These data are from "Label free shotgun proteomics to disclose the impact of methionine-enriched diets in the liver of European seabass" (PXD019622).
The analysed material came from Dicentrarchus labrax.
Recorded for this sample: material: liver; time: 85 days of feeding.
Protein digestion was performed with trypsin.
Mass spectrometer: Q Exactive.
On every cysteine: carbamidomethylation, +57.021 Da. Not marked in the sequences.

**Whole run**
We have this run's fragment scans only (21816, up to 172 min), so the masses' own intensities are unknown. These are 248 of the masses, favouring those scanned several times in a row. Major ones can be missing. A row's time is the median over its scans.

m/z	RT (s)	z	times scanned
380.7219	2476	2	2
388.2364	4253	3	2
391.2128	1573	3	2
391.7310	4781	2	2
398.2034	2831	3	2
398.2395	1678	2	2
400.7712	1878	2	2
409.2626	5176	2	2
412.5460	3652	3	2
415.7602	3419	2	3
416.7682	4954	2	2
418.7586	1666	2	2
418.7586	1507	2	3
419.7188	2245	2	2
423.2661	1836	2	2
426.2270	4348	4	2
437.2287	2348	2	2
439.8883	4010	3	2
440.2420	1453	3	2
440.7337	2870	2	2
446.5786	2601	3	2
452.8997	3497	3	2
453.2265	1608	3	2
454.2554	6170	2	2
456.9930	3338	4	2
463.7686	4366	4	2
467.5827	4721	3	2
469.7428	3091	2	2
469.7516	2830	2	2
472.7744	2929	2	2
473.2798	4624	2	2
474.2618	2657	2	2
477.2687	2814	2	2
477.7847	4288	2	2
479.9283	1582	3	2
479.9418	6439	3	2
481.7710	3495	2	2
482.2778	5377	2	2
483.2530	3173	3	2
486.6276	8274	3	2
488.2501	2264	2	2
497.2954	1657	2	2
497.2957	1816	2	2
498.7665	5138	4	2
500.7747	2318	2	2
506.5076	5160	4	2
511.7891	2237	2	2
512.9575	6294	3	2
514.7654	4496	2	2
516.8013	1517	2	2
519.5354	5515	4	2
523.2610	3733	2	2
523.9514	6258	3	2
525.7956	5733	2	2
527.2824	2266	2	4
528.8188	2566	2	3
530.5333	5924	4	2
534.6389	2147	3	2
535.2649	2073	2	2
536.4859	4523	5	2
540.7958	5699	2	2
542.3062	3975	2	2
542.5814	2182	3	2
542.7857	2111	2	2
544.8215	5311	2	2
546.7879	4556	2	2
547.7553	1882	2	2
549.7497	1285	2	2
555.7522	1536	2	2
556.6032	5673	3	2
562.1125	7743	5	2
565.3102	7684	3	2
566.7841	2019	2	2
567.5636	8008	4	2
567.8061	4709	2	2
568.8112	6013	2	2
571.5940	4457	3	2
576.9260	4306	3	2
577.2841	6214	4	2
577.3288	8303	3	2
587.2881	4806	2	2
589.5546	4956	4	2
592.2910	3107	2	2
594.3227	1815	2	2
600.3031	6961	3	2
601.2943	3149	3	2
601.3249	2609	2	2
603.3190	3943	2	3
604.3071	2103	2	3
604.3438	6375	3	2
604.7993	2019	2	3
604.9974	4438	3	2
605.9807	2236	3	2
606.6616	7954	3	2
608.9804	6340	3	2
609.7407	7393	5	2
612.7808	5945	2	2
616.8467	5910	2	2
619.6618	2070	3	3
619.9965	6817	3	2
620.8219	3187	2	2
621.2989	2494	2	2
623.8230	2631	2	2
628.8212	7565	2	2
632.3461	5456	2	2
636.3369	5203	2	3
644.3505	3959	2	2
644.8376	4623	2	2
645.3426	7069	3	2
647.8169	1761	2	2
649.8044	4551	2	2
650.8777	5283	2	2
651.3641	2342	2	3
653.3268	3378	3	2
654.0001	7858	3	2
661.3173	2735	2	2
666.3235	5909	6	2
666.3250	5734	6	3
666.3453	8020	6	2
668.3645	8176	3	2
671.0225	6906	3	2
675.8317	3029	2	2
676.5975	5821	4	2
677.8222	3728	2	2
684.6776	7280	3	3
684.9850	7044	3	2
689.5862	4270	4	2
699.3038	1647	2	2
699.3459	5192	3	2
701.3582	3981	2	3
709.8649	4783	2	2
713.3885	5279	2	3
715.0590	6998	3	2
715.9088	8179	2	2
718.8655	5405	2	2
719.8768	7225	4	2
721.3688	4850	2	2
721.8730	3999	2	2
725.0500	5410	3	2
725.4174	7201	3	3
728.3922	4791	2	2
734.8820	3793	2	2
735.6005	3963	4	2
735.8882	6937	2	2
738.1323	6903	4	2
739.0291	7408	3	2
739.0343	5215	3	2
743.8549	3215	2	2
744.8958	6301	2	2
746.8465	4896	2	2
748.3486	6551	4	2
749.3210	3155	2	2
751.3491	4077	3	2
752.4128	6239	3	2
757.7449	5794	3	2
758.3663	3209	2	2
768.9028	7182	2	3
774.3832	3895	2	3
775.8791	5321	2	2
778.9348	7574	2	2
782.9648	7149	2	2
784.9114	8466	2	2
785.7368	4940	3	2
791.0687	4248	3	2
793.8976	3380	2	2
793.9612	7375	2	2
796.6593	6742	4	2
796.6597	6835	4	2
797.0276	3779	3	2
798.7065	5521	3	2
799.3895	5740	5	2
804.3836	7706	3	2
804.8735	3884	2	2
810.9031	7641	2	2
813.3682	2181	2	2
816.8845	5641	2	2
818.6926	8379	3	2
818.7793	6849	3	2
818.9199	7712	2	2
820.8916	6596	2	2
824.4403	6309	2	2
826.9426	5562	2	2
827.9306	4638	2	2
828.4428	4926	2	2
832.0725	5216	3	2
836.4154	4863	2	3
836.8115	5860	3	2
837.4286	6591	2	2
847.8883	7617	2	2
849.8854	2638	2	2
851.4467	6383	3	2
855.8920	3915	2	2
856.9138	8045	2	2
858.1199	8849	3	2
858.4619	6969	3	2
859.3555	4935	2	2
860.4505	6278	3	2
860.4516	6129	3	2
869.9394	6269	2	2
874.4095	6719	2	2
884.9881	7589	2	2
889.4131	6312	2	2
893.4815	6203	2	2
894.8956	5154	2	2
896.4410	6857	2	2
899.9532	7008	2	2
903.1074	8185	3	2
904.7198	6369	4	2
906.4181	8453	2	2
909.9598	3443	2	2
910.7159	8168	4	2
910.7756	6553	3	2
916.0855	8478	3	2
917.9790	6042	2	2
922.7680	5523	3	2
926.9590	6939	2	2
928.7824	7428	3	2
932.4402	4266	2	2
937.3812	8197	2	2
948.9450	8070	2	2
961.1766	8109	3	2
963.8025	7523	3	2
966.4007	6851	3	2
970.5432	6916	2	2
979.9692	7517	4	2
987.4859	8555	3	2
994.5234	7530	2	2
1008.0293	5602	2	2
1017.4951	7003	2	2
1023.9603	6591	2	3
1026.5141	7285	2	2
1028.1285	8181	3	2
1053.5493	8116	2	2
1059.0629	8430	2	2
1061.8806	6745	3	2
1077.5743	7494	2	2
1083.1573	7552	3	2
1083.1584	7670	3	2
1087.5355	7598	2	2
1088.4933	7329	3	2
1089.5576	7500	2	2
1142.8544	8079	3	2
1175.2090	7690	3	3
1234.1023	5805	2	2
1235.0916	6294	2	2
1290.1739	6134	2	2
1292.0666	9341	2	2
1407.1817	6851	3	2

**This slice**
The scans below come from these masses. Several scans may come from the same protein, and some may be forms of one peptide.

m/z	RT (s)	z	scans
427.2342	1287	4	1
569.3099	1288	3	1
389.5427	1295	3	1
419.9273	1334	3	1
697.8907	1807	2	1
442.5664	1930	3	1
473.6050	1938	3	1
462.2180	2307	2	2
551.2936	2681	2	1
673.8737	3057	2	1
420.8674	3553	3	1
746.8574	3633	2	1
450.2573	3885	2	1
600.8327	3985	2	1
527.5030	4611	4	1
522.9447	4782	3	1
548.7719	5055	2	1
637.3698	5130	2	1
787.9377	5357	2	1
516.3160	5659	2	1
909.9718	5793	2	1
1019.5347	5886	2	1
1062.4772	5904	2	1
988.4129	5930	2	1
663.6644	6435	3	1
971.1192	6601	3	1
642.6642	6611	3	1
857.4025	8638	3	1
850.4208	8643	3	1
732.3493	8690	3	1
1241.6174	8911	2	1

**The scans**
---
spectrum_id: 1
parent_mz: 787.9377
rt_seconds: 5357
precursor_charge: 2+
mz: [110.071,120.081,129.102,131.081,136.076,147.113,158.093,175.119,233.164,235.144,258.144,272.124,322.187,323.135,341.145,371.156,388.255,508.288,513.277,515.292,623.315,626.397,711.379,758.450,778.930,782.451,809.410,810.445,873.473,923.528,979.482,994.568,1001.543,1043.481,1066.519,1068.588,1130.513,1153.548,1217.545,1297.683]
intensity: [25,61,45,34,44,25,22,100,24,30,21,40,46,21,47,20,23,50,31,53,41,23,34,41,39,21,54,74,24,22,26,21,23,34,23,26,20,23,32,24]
Ranking:
1. IFGIDRDAITQAVR: 90%
Source protein: Transketolase (A0A8C4HAT5)
Labelled peaks:
120.081  immonium F
158.093  y1-NH3
175.119  y1
233.164  a2
515.292  y9^2+
758.450  y7
778.930  precursor-H2O^2+
873.473  y8
1001.543  b9
1297.683  y12-NH3

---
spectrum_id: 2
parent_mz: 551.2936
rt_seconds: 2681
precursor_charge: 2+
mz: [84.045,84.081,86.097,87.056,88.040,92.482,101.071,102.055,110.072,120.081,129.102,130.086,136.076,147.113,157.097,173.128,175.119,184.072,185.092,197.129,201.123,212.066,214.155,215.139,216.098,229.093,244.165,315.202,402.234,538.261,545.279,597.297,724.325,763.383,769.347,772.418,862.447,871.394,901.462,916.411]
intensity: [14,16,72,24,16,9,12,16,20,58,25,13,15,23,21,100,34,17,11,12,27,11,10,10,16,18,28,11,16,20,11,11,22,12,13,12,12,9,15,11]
Ranking:
1. SLEEQLSAPK: 99%
Source protein: CCR4-NOT transcription complex subunit 1 (A0A8C4HJV9)
Labelled peaks:
84.045  immonium E-H2O
84.081  immonium K-NH3
86.097  immonium L/I
101.071  immonium Q
102.055  immonium E
129.102  y1-H2O
130.086  y1-NH3
147.113  y1
173.128  a2
201.123  b2
244.165  y2
315.202  y3
402.234  y4
772.418  y7
901.462  y8

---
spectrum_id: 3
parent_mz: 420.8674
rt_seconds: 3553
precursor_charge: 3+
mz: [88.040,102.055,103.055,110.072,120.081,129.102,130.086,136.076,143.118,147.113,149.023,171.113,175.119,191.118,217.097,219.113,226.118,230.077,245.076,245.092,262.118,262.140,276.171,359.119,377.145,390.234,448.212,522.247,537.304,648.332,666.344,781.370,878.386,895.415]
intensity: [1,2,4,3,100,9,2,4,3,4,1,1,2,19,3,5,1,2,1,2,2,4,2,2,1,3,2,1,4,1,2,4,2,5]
Ranking:
1. FAFNDEFKDK: 99%
Source protein: inorganic diphosphatase (ppa1b, A0A8C4EID5)
Labelled peaks:
88.040  immonium D
102.055  immonium E
120.081  immonium F
129.102  y1-H2O
130.086  y1-NH3
147.113  y1
191.118  a2
219.113  b2
230.077  int. ND
245.076  int. DE
262.118  int. FN
262.140  y2
276.171  int. FK
359.119  int. NDE
377.145  int. FND
390.234  y3
448.212  y7^2+
537.304  y4
648.332  y5-H2O
666.344  y5
781.370  y6
878.386  y7-NH3
895.415  y7

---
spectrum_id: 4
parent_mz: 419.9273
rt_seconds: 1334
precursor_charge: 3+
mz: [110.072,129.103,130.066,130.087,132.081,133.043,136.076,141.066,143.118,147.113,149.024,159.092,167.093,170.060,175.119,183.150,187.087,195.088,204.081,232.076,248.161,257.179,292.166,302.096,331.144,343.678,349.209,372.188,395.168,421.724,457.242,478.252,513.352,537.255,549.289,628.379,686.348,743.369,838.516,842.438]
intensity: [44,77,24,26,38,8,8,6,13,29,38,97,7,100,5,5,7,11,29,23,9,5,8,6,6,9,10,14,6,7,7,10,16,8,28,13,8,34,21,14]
Ranking:
1. KYKPLDLRPK: 99%
Source protein: Large ribosomal subunit protein uL29 (rpl35, A0A8C4NUQ8)
Labelled peaks:
129.103  y1-H2O
130.087  y1-NH3
136.076  immonium Y
147.113  y1
257.179  y4^2+
292.166  b2
513.352  y4
628.379  y5
838.516  y7
Probably mixed in: WCAVGHAETTK (3+, m/z 420.53): y2 248.161, y3 349.209, y4 478.252, y5 549.289, y6 686.348, y7 743.369, y8 842.438

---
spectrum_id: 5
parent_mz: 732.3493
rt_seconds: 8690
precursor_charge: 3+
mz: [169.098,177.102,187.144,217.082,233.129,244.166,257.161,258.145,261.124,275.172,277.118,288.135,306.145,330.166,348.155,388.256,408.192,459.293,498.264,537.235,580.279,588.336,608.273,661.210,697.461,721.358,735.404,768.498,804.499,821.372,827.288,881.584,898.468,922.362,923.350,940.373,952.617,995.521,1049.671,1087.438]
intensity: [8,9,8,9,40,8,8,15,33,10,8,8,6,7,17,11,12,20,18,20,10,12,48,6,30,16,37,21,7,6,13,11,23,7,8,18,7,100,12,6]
Ranking:
1. MSNYDTDLFIPYFEAIQK: 99%
Source protein: Alanine--tRNA ligase (AARS, A0A8P4FW16)
Labelled peaks:
217.082  int. DT
233.129  int. PY-CO
257.161  y2-H2O
258.145  y2-NH3
261.124  int. PY
275.172  y2
277.118  int. FE
330.166  int. TDL
348.155  int. FEA
388.256  y3
408.192  int. PYF
459.293  y4
498.264  y8^2+
537.235  int. PYFE
588.336  y5
608.273  int. PYFEA
721.358  int. PYFEAI
735.404  y6
827.288  b7
898.468  y7
922.362  b8-H2O
923.350  b8-NH3
940.373  b8
995.521  y8
1087.438  b9

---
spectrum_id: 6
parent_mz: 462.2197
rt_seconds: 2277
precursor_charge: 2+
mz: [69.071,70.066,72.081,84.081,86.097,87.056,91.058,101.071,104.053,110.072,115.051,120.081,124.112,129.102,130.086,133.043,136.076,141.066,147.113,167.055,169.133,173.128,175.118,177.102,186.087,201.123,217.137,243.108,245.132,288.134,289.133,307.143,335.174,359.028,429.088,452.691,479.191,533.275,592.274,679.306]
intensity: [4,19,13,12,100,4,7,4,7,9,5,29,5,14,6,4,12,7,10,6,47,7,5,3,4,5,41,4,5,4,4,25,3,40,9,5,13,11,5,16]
Ranking:
1. IMSLGDCK: 99%
Source protein: Alanine--tRNA ligase (AARS, A0A8P4FW16)
Labelled peaks:
84.081  immonium K-NH3
86.097  immonium L/I
104.053  immonium M
129.102  y1-H2O
130.086  y1-NH3
133.043  immonium C(cam)
147.113  y1
173.128  int. SL-CO
201.123  int. SL
217.137  a2
245.132  b2
289.133  y2-H2O
307.143  y2
479.191  y4
592.274  y5
679.306  y6

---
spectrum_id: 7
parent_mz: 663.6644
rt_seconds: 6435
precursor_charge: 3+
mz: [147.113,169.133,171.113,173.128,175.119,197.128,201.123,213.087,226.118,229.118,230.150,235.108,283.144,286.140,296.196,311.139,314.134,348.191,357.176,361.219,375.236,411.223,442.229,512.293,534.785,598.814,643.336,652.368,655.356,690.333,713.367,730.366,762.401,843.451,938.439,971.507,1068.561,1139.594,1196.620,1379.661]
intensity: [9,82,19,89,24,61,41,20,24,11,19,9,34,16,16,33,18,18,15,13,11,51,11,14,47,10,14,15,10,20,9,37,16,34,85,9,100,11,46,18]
Ranking:
1. SIFYVPDTKPSMFDVSR: 90%
Source protein: Heat shock protein 75 kDa, mitochondrial (trap1, A0A8P4GB56)
Labelled peaks:
173.128  a2
175.119  y1
201.123  b2
314.134  int. PDT
348.191  b3
361.219  y3
442.229  int. PDTK
690.333  y12^2+
938.439  y8
1379.661  y12
Probably mixed in: LGVPVVDIGAPQLSMHSIR (3+, m/z 663.70): b2 171.113, y3 375.236, y4 512.293, y5 643.336, y6 730.366, y7 843.451, y8 971.507, y9 1068.561, y10 1139.594, y11 1196.620

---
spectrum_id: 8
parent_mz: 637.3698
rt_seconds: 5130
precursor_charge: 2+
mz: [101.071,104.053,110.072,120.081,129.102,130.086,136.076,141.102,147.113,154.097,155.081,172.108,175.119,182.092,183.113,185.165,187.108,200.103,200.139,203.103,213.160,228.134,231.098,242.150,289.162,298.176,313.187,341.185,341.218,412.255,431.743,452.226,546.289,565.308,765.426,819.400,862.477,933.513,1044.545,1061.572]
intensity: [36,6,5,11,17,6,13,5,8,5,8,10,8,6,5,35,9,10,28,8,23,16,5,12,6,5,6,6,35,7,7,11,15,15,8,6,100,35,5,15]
Ranking:
1. VLQAPSILYGGR: 99%
Source protein: Protein argonaute-2 (AGO2, A0A8C4ENB0)
Labelled peaks:
101.071  immonium Q
136.076  immonium Y
172.108  int. QA-CO
175.119  y1
185.165  a2
200.103  int. QA
213.160  b2
242.150  int. LQ
289.162  y3
298.176  int. PSI
313.187  int. LQA
341.218  b3
412.255  b4
431.743  y8^2+
452.226  y4
565.308  y5
765.426  y7
862.477  y8
933.513  y9
1044.545  y10-NH3
1061.572  y10

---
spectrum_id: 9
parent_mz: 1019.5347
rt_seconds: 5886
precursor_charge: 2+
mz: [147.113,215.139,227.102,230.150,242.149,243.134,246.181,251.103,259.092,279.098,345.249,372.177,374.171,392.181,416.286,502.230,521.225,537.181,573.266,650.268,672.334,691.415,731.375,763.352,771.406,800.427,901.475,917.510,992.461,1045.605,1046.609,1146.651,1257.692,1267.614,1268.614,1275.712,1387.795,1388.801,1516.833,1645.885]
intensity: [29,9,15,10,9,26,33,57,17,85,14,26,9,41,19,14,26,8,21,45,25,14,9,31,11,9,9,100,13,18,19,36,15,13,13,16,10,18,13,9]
Ranking:
1. DYIEELQTKPEFQAVVK with an M+1 precursor: 99%
Source protein: Apolipoprotein A-II (apoa2, A0A8C4DAE6)
Labelled peaks:
147.113  y1
215.139  int. IE-CO
227.102  int. PE
230.150  int. TK
242.149  int. LQ
243.134  int. IE
246.181  y2
251.103  a2
259.092  int. EE
279.098  b2
345.249  y3
372.177  int. IEE
374.171  b3-H2O
392.181  b3
416.286  y4
502.230  int. PEFQ
521.225  b4
573.266  int. PEFQA
650.268  b5
672.334  int. PEFQAV
691.415  y6
763.352  b6
917.510  y8
992.461  b8
1045.605  y9
1046.609  y9 13C
1146.651  y10
1257.692  y11-NH3
1387.795  y12
1388.801  y12 13C
1516.833  y13
1645.885  y14

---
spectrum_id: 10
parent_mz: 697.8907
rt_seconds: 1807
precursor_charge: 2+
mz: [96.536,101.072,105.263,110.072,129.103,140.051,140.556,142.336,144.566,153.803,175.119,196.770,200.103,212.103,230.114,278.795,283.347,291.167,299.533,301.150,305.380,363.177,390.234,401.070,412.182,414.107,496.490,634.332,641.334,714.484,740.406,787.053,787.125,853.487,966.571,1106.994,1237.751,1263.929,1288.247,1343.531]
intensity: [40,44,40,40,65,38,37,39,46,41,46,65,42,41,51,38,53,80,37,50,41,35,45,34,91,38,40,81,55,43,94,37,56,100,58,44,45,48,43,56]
Ranking:
1. QTAQLIVNHVGSK: 99%
Source protein: Constitutive coactivator of PPAR-gamma-like protein 2 (fam120c, A0A8P4GN28)
Labelled peaks:
101.072  a1
110.072  immonium H
129.103  y1-H2O
212.103  b2-H2O
230.114  b2
291.167  y3
301.150  b3
390.234  y4
412.182  b4-NH3
641.334  y6
740.406  y7
853.487  y8
966.571  y9

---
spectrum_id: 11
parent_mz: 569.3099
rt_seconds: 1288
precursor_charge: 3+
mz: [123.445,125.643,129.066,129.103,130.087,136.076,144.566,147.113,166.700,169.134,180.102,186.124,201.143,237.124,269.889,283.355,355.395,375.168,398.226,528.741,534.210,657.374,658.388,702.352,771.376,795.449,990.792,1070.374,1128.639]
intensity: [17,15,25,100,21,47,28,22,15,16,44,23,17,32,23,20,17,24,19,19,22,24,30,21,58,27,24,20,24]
Ranking:
1. GATYGKPVHHGVNQIK: 90%
Source protein: Ribosomal protein L15 (rpl15, A0A8C4F6C4)
Labelled peaks:
129.066  b2
129.103  y1-H2O
130.087  y1-NH3
136.076  immonium Y
147.113  y1
375.168  b4-H2O
398.226  y7^2+
657.374  y12^2+
658.388  y6
795.449  y7
1128.639  y10

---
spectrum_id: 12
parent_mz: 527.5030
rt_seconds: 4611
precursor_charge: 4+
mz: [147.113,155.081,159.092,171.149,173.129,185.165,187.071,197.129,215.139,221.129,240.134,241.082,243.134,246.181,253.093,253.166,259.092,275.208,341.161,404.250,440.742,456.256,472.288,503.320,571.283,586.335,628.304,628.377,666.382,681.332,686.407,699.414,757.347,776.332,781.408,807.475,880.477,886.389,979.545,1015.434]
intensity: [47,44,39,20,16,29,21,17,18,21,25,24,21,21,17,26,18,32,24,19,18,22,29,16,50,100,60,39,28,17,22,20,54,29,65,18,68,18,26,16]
Ranking:
1. GPETFDVTGLHDHDPGWVK: 90%
Source protein: Chitinase domain-containing protein 1 (chid1, A0A8C4EY49)
Labelled peaks:
147.113  y1
155.081  b2
159.092  immonium W
246.181  y2
341.161  int. PGW
586.335  y5
681.332  y12^2+
886.389  b9-H2O

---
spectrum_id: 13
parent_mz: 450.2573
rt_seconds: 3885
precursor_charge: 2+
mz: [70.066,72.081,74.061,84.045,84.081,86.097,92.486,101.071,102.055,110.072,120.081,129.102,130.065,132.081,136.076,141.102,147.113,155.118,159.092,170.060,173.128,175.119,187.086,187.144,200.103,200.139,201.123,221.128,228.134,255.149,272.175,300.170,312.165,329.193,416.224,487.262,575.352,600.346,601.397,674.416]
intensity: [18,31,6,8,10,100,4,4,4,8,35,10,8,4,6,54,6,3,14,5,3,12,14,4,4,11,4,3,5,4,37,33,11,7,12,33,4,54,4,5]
Ranking:
1. LWLASPGR: 98%
Source protein: beta-N-acetylhexosaminidase (A0A8C4DY28)
Labelled peaks:
70.066  immonium P
86.097  immonium L/I
159.092  immonium W
175.119  y1
200.103  y4-NH3^2+
272.175  a2
300.170  b2
312.165  y3-NH3
329.193  y3
416.224  y4
487.262  y5
600.346  y6

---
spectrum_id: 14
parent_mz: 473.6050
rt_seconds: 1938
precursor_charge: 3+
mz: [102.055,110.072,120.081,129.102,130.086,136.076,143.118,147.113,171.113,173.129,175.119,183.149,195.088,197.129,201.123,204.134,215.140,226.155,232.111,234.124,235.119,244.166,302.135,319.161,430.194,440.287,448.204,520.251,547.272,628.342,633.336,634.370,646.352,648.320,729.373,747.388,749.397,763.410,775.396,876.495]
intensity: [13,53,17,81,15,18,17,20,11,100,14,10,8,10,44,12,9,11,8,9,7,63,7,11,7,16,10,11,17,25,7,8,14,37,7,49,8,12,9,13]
Ranking:
1. KVDSILEGHPVPK: 99%
Source protein: Transketolase (A0A8C4HAT5)
Labelled peaks:
102.055  immonium E
110.072  immonium H
129.102  y1-H2O
130.086  y1-NH3
147.113  y1
226.155  y2-H2O
244.166  y2
302.135  int. VDS
440.287  y4
628.342  b12-NH3^2+
634.370  y6
763.410  y7
876.495  y8

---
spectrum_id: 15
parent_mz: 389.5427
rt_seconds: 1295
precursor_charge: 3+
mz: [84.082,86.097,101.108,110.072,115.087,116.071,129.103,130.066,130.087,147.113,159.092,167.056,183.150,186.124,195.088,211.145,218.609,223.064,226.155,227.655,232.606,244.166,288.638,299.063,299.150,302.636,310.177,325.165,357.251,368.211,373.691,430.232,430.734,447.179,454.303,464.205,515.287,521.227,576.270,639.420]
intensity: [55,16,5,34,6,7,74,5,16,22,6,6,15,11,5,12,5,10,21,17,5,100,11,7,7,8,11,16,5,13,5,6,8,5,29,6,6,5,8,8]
Ranking:
1. M[Oxidation]GWHGKPLPK: 98%
Source protein: Transketolase (A0A8C4HAT5)
Labelled peaks:
84.082  immonium K-NH3
86.097  immonium L/I
101.108  immonium K
110.072  immonium H
129.103  y1-H2O
130.087  y1-NH3
147.113  y1
159.092  immonium W
183.150  int. PL-CO
186.124  int. GK
195.088  int. HG
211.145  int. PL
226.155  y2-H2O
227.655  y4^2+
244.166  y2
357.251  y3
368.211  precursor-CH4SO^3+
454.303  y4
464.205  b4-CH4SO
521.227  b5-CH4SO
639.420  y6

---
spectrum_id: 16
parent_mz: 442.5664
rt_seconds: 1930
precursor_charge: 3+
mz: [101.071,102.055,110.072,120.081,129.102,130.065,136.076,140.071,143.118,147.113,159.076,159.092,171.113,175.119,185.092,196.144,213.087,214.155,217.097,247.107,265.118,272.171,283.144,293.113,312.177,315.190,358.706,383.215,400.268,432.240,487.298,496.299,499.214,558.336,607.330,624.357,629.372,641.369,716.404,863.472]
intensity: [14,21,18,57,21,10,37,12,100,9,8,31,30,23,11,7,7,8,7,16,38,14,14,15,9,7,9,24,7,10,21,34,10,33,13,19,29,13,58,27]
Ranking:
1. AVEYFSAASKPR: 99%
Source protein: Constitutive coactivator of PPAR-gamma-like protein 2 (fam120c, A0A8P4GN28)
Labelled peaks:
102.055  immonium E
120.081  immonium F
136.076  immonium Y
143.118  a2
159.076  int. SA
171.113  b2
175.119  y1
265.118  int. EY-CO
272.171  y2
293.113  int. EY
315.190  y6^2+
358.706  y7^2+
400.268  y3
432.240  y8^2+
487.298  y4
558.336  y5
629.372  y6
716.404  y7
863.472  y8

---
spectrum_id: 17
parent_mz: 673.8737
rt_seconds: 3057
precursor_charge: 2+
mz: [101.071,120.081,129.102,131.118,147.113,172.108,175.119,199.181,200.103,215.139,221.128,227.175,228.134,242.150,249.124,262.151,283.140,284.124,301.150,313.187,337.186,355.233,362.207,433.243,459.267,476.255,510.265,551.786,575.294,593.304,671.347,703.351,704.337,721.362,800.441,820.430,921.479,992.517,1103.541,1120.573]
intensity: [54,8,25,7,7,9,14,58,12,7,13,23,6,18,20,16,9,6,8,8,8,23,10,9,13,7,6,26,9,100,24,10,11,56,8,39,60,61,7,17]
Ranking:
1. LLQATVQPAYSR: 99%
Source protein: beta-N-acetylhexosaminidase (A0A8C4DY28)
Labelled peaks:
101.071  immonium Q
172.108  int. QA-CO
175.119  y1
199.181  a2
200.103  int. QA
227.175  b2
228.134  int. VQ
242.150  int. LQ
262.151  y2
283.140  int. QAT-H2O
301.150  int. QAT
313.187  int. LQA
355.233  b3
551.786  y10-H2O^2+
575.294  y5-H2O
593.304  y5
703.351  y6-H2O
704.337  y6-NH3
721.362  y6
820.430  y7
921.479  y8
992.517  y9
1103.541  y10-NH3
1120.573  y10

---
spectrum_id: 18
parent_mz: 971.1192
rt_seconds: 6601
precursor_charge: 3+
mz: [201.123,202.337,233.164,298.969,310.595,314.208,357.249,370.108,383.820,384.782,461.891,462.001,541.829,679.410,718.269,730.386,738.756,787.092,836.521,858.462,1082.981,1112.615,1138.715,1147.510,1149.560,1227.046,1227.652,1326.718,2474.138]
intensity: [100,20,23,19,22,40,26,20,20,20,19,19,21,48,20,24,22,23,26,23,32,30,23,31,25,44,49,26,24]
Ranking:
1. SLLFSAEGEAECCMVDNYRPPQPLK: 90%
Source protein: Carbonic anhydrase (A0A8C4HQX5)
Labelled peaks:
201.123  b2
314.208  b3
357.249  y3
679.410  y6
730.386  b7-H2O
1112.615  y9
1227.652  y10
1326.718  y11

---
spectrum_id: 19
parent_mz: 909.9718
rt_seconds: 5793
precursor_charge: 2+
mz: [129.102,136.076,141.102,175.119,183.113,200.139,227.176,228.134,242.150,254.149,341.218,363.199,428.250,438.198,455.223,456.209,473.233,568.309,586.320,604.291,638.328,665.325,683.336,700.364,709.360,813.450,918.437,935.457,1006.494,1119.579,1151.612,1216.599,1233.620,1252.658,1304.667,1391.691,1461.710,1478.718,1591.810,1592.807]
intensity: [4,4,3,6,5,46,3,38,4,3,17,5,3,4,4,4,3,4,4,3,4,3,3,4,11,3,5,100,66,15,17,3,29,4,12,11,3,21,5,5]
Ranking:
1. NILSSANLAPEAQFSTR: 99%
Source protein: Neutral alpha-glucosidase AB (ganabb, A0A8P4GE01)
Labelled peaks:
175.119  y1
200.139  a2
227.176  int. IL
228.134  b2
341.218  b3
363.199  y3
428.250  b4
568.309  b6-H2O
586.320  b6
638.328  y5
683.336  b7-NH3
700.364  b7
709.360  y6
813.450  b8
918.437  y8-NH3
935.457  y8
1006.494  y9
1119.579  y10
1216.599  y11-NH3
1233.620  y11
1304.667  y12
1391.691  y13
1478.718  y14
1591.810  y15
1592.807  y15 13C

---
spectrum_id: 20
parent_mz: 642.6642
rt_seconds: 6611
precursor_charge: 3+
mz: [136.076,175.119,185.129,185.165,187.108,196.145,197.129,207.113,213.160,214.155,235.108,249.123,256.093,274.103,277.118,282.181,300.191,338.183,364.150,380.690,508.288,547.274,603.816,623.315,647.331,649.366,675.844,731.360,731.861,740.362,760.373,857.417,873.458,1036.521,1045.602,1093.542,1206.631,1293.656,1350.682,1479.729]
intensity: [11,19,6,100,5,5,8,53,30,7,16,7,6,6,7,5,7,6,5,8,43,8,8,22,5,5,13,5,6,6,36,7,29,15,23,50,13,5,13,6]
Ranking:
1. LVSFEGSLGYLHN[Deamidated]GLYR: 99%
Source protein: Si:ch211-117n7.6 (si:ch211-117n7.7, A0A8P4KLV3)
Labelled peaks:
136.076  immonium Y
175.119  y1
185.165  a2
187.108  int. VS
207.113  int. SF-CO
213.160  b2
235.108  int. SF
249.123  int. FE-CO
256.093  int. EGS-H2O
274.103  int. EGS
277.118  int. FE
282.181  b3-H2O
300.191  b3
338.183  y2
364.150  int. SFE
380.690  y6^2+
508.288  y4
547.274  y9^2+
603.816  y10^2+
623.315  y5
647.331  y11^2+
675.844  y12^2+
731.360  y13-H2O^2+
731.861  y13-H2O^2+ 13C
740.362  y13^2+
760.373  y6
857.417  y15^2+
873.458  y7
1036.521  y8
1093.542  y9
1206.631  y10
1293.656  y11
1350.682  y12
1479.729  y13

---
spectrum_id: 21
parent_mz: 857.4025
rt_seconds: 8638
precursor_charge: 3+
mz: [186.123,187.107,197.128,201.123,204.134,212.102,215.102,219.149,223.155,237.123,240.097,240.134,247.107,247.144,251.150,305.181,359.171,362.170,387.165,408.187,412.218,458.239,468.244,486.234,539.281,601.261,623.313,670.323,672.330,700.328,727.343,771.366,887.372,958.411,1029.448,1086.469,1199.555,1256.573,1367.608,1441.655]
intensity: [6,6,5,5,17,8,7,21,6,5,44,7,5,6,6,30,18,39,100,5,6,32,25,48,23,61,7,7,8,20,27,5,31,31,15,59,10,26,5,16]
Ranking:
1. [Gln->pyro-Glu]-QQFVDVATGSLGQGLGAACGMAYTGK: 99%
Source protein: Transketolase (A0A8C4HAT5)
Labelled peaks:
186.123  y2-H2O
187.107  y2-NH3
201.123  int. SL
204.134  y2
212.102  a2
215.102  int. VD
219.149  int. FV-CO
240.097  b2
247.144  int. FV
305.181  y3
359.171  a3
362.170  int. FVD
387.165  b3
458.239  a4
468.244  y4
486.234  b4
539.281  y5
601.261  b5
670.323  y6
672.330  a6
700.328  b6
727.343  y7
771.366  b7
887.372  y8
958.411  y9
1029.448  y10
1086.469  y11
1199.555  y12
1256.573  y13
1367.608  y14-NH3
1441.655  y15

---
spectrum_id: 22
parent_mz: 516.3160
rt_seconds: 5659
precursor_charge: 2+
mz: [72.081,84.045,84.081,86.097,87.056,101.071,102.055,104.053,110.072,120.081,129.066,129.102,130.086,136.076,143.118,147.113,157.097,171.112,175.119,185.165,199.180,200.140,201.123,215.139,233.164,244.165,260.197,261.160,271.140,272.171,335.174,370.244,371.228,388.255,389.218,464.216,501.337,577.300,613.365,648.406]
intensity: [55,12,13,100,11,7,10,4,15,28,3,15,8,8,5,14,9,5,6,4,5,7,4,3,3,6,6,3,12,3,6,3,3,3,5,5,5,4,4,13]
Ranking:
1. VGNIFLQLK: 99%
Source protein: COMM domain containing 7 (commd7, A0A8C4DP08)
Labelled peaks:
72.081  immonium V
84.045  immonium Q-NH3
84.081  immonium K-NH3
86.097  immonium L/I
87.056  immonium N
101.071  immonium Q
120.081  immonium F
129.102  a2
130.086  y1-NH3
147.113  y1
157.097  b2
233.164  int. IF-CO
260.197  y2
261.160  int. IF
271.140  b3
370.244  y3-H2O
371.228  y3-NH3
388.255  y3
389.218  int. FLQ
501.337  y4
648.406  y5

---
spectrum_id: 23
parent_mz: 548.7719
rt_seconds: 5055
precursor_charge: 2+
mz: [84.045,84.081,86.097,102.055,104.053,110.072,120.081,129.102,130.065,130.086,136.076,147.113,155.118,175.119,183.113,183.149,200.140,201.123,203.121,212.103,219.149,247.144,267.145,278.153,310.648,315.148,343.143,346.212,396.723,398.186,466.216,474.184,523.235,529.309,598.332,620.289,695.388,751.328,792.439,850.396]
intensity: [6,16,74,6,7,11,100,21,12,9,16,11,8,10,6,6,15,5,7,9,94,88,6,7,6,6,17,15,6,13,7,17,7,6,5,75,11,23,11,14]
Ranking:
1. VFVMPGGMMK: 99%
Source protein: Proteasome activator complex subunit 3 (PSME3, E6ZHZ8)
Labelled peaks:
84.081  immonium K-NH3
104.053  immonium M
120.081  immonium F
129.102  y1-H2O
130.086  y1-NH3
147.113  y1
212.103  int. PGG
219.149  a2
247.144  b2
278.153  y2
310.648  y6^2+
343.143  int. MPGG
346.212  b3
466.216  y4
474.184  int. PGGMM
523.235  y5
620.289  y6
751.328  y7
850.396  y8

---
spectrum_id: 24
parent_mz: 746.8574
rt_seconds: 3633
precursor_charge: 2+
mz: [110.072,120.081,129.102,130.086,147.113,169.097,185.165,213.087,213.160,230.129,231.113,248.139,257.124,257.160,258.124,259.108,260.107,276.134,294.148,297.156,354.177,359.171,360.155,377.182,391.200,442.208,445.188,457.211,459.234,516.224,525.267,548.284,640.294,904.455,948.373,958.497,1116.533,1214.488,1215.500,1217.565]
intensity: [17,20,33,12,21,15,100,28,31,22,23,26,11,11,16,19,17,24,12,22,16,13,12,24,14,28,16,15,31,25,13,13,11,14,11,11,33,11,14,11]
Ranking:
1. QQCVVETDGKNSK: 55%
Source protein: Helicase SRCAP (A0A8P4KN71), if the peptide is right
Labelled peaks:
129.102  y1-H2O
130.086  y1-NH3
147.113  y1
257.124  b2
516.224  b4

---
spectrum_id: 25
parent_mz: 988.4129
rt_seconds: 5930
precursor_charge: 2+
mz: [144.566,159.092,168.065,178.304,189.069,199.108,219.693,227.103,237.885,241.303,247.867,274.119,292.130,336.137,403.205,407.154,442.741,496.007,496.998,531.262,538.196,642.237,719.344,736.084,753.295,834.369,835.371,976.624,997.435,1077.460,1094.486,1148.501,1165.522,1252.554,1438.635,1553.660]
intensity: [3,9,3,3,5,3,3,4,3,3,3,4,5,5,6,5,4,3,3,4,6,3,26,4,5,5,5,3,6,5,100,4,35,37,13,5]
Ranking:
1. MGFSDWSAPYDSTQGGNR: 99%
Source protein: Constitutive coactivator of PPAR-gamma-like protein 2 (fam120c, A0A8P4GN28)
Labelled peaks:
159.092  immonium W
189.069  b2
274.119  int. WS
292.130  int. GFS
336.137  b3
403.205  y4
407.154  int. GFSD
531.262  y5
538.196  b5
719.344  y7
834.369  y8
835.371  y8 13C
997.435  y9
1077.460  y10-NH3
1094.486  y10
1148.501  y11-NH3
1165.522  y11
1252.554  y12
1438.635  y13
1553.660  y14

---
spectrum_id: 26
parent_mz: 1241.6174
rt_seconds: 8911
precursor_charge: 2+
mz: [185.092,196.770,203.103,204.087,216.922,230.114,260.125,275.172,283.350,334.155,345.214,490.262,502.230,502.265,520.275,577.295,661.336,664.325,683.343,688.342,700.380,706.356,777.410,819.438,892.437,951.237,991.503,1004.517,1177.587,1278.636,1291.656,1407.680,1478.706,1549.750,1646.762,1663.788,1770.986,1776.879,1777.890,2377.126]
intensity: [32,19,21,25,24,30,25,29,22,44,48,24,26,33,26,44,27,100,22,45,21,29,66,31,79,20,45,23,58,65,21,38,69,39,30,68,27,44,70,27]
Ranking:
1. TTGIFWLNAAETWVDISSNTAGK: 99%
Source protein: Neutral alpha-glucosidase AB (ganabb, A0A8P4GE01)
Labelled peaks:
185.092  b2-H2O
203.103  b2
230.114  int. TAG
260.125  b3
275.172  y3
334.155  int. FW
490.262  y5
502.230  int. TWVD
502.265  b5-H2O
520.275  b5
577.295  y6
664.325  y7
688.342  b6-H2O
706.356  b6
777.410  y8
819.438  b7
892.437  y9
991.503  y10
1004.517  b9
1177.587  y11
1278.636  y12
1407.680  y13
1478.706  y14
1549.750  y15
1646.762  y16-NH3
1663.788  y16
1776.879  y17
1777.890  y17 13C

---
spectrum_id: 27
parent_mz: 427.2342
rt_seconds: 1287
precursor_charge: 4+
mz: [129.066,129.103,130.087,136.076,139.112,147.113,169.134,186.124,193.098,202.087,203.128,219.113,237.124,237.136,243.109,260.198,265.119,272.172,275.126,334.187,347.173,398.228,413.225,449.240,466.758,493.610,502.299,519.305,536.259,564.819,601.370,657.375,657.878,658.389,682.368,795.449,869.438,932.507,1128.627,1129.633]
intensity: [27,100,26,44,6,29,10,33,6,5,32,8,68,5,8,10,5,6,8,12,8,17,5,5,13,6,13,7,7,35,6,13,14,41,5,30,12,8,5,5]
Same neutral mass as scan 11, at another charge and at about the same time. Shared peaks include that scan's b2, y1, y6, y7, y7^2+, y10 and y12^2+.
Ranking:
1. GATYGKPVHHGVNQIK: 99%
Source protein: Ribosomal protein L15 (rpl15, A0A8C4F6C4)
Labelled peaks:
129.066  b2
129.103  y1-H2O
130.087  y1-NH3
136.076  immonium Y
147.113  y1
186.124  int. GK
237.124  int. TY-CO
237.136  int. VH
243.109  int. NQ
260.198  y2
265.119  int. TY
275.126  int. HH
334.187  int. PVH
398.228  y7^2+
466.758  y8^2+
502.299  y4
564.819  y10^2+
601.370  y5
657.375  y12^2+
657.878  y12^2+ 13C
658.389  y6
795.449  y7
932.507  y8
1128.627  y10
1129.633  y10 13C

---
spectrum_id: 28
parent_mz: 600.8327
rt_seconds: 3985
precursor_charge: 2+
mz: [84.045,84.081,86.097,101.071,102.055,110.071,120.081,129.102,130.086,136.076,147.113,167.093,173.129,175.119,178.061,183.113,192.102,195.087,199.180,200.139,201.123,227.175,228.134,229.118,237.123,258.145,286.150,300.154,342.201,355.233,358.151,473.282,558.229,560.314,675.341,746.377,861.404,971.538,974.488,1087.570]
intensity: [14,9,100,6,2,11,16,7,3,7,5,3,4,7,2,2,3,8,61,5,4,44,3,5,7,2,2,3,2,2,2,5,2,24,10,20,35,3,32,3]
Ranking:
1. ILIDADSGLQR: 99%
Source protein: Constitutive coactivator of PPAR-gamma-like protein 2 (fam120c, A0A8P4GN28)
Labelled peaks:
84.045  immonium Q-NH3
86.097  immonium L/I
101.071  immonium Q
175.119  y1
199.180  a2
201.123  int. ID-CO
227.175  b2
229.118  int. ID
258.145  int. SGL
286.150  y2-NH3
300.154  int. IDA
342.201  int. LID
473.282  y4
560.314  y5
675.341  y6
746.377  y7
861.404  y8
974.488  y9
1087.570  y10

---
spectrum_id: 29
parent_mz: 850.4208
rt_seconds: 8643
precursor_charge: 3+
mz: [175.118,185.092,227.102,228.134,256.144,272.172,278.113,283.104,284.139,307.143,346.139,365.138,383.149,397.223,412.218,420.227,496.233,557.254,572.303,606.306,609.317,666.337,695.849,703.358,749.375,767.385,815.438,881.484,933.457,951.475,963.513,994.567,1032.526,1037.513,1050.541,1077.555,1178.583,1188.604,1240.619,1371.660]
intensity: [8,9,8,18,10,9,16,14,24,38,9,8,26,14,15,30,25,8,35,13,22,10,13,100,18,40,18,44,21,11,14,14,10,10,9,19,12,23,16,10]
Ranking: not identified

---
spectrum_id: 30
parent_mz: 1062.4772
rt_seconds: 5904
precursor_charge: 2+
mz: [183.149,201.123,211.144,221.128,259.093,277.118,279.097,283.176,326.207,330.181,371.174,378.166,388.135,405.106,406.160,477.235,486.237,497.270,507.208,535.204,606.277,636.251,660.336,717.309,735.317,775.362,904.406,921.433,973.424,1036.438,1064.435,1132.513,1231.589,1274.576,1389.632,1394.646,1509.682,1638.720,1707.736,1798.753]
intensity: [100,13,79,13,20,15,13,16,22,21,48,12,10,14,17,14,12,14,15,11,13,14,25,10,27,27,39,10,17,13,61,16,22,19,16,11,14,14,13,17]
Ranking:
1. VTFEEEPGKDVYDECPLP: 99%
Source protein: Anion exchange protein (A0A8C4H0F3)
Labelled peaks:
201.123  b2
211.144  y2-H2O
283.176  int. PGK
326.207  y3
330.181  b3-H2O
371.174  int. CPL
378.166  int. TFE
388.135  int. EEE
405.106  int. DEC
406.160  int. FEE
477.235  b4
486.237  y4
497.270  int. PGKDV
507.208  int. TFEE
535.204  int. FEEE
606.277  b5
660.336  int. PGKDVY
717.309  b6-H2O
735.317  b6
1132.513  b10
1231.589  b11
1274.576  y11-H2O
1389.632  y12
1394.646  b12
1509.682  b13
1638.720  b14
1798.753  b15

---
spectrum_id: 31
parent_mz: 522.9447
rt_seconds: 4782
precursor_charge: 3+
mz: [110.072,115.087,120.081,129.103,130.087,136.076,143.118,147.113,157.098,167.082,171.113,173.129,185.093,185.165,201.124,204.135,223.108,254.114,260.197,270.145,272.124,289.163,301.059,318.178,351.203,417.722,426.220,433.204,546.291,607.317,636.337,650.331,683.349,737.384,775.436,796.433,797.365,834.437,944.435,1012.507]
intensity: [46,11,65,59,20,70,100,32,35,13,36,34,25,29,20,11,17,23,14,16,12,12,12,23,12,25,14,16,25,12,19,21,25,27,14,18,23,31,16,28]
Ranking:
1. GLPSSLSELHLDGNK: 99%
Source protein: Decorin (dcn, A0A8C4P0V5)
Labelled peaks:
110.072  immonium H
129.103  y1-H2O
130.087  y1-NH3
143.118  a2
147.113  y1
171.113  b2
254.114  int. PSS-H2O
272.124  int. PSS
318.178  y3
433.204  y4
546.291  y5
650.331  y12^2+
683.349  y6
796.433  y7
1012.507  y9

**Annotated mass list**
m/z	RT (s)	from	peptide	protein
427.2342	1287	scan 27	GATYGKPVHHGVNQIK	rpl15
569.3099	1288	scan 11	GATYGKPVHHGVNQIK	rpl15
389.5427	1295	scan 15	M[Oxidation]GWHGKPLPK	Transketolase (A0A8C4HAT5)
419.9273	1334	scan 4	KYKPLDLRPK	rpl35
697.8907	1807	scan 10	QTAQLIVNHVGSK	fam120c
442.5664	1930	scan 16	AVEYFSAASKPR	fam120c
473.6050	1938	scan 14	KVDSILEGHPVPK	Transketolase (A0A8C4HAT5)
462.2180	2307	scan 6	IMSLGDCK	AARS
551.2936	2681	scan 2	SLEEQLSAPK	CCR4-NOT transcription complex subunit 1 (A0A8C4HJV9)
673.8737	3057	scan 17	LLQATVQPAYSR	beta-N-acetylhexosaminidase (A0A8C4DY28)
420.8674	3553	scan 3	FAFNDEFKDK	ppa1b
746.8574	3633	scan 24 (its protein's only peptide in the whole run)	QQCVVETDGKNSK (uncertain)	Helicase SRCAP (A0A8P4KN71), if the peptide is right (rests on one peptide)
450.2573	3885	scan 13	LWLASPGR	beta-N-acetylhexosaminidase (A0A8C4DY28)
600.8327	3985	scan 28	ILIDADSGLQR	fam120c
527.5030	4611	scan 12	GPETFDVTGLHDHDPGWVK	chid1
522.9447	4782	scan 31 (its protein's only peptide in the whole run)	GLPSSLSELHLDGNK	dcn (rests on one peptide)
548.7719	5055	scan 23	VFVMPGGMMK	PSME3
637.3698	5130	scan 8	VLQAPSILYGGR	AGO2
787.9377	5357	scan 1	IFGIDRDAITQAVR	Transketolase (A0A8C4HAT5)
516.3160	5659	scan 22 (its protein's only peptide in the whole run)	VGNIFLQLK	commd7 (rests on one peptide)
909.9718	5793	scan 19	NILSSANLAPEAQFSTR	ganabb
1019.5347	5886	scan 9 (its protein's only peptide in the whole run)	DYIEELQTKPEFQAVVK with an M+1 precursor	apoa2 (rests on one peptide)
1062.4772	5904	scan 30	VTFEEEPGKDVYDECPLP	Anion exchange protein (A0A8C4H0F3)
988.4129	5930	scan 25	MGFSDWSAPYDSTQGGNR	fam120c
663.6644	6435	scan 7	SIFYVPDTKPSMFDVSR	trap1
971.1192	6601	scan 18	SLLFSAEGEAECCMVDNYRPPQPLK	Carbonic anhydrase (A0A8C4HQX5)
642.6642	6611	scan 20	LVSFEGSLGYLHN[Deamidated]GLYR	si:ch211-117n7.7
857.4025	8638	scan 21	[Gln->pyro-Glu]-QQFVDVATGSLGQGLGAACGMAYTGK	Transketolase (A0A8C4HAT5)
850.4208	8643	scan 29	unknown	-
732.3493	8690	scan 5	MSNYDTDLFIPYFEAIQK	AARS
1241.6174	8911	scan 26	TTGIFWLNAAETWVDISSNTAGK	ganabb

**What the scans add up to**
- Scans 1, 14, 15 and 21: 4 peptides of Transketolase (A0A8C4HAT5). These scans cover residues 115-153, 268-277 and 618-631 of its 639 residues.
- Scans 5 and 6: 2 peptides of Alanine--tRNA ligase (AARS, A0A8P4FW16). These scans cover residues 255-272 and 397-404 of its 977 residues.
- Scans 10, 16, 25 and 28: 4 peptides of Constitutive coactivator of PPAR-gamma-like protein 2 (fam120c, A0A8P4GN28). These scans cover residues 59-69, 131-143, 338-349 and 429-446 of its 1040 residues.
- Scans 13 and 17: 2 peptides of beta-N-acetylhexosaminidase (A0A8C4DY28). These scans cover residues 58-69 and 164-171 of its 486 residues.
- Scans 19 and 26: 2 peptides of Neutral alpha-glucosidase AB (ganabb, A0A8P4GE01). These scans cover residues 325-347 and 883-899 of its 957 residues.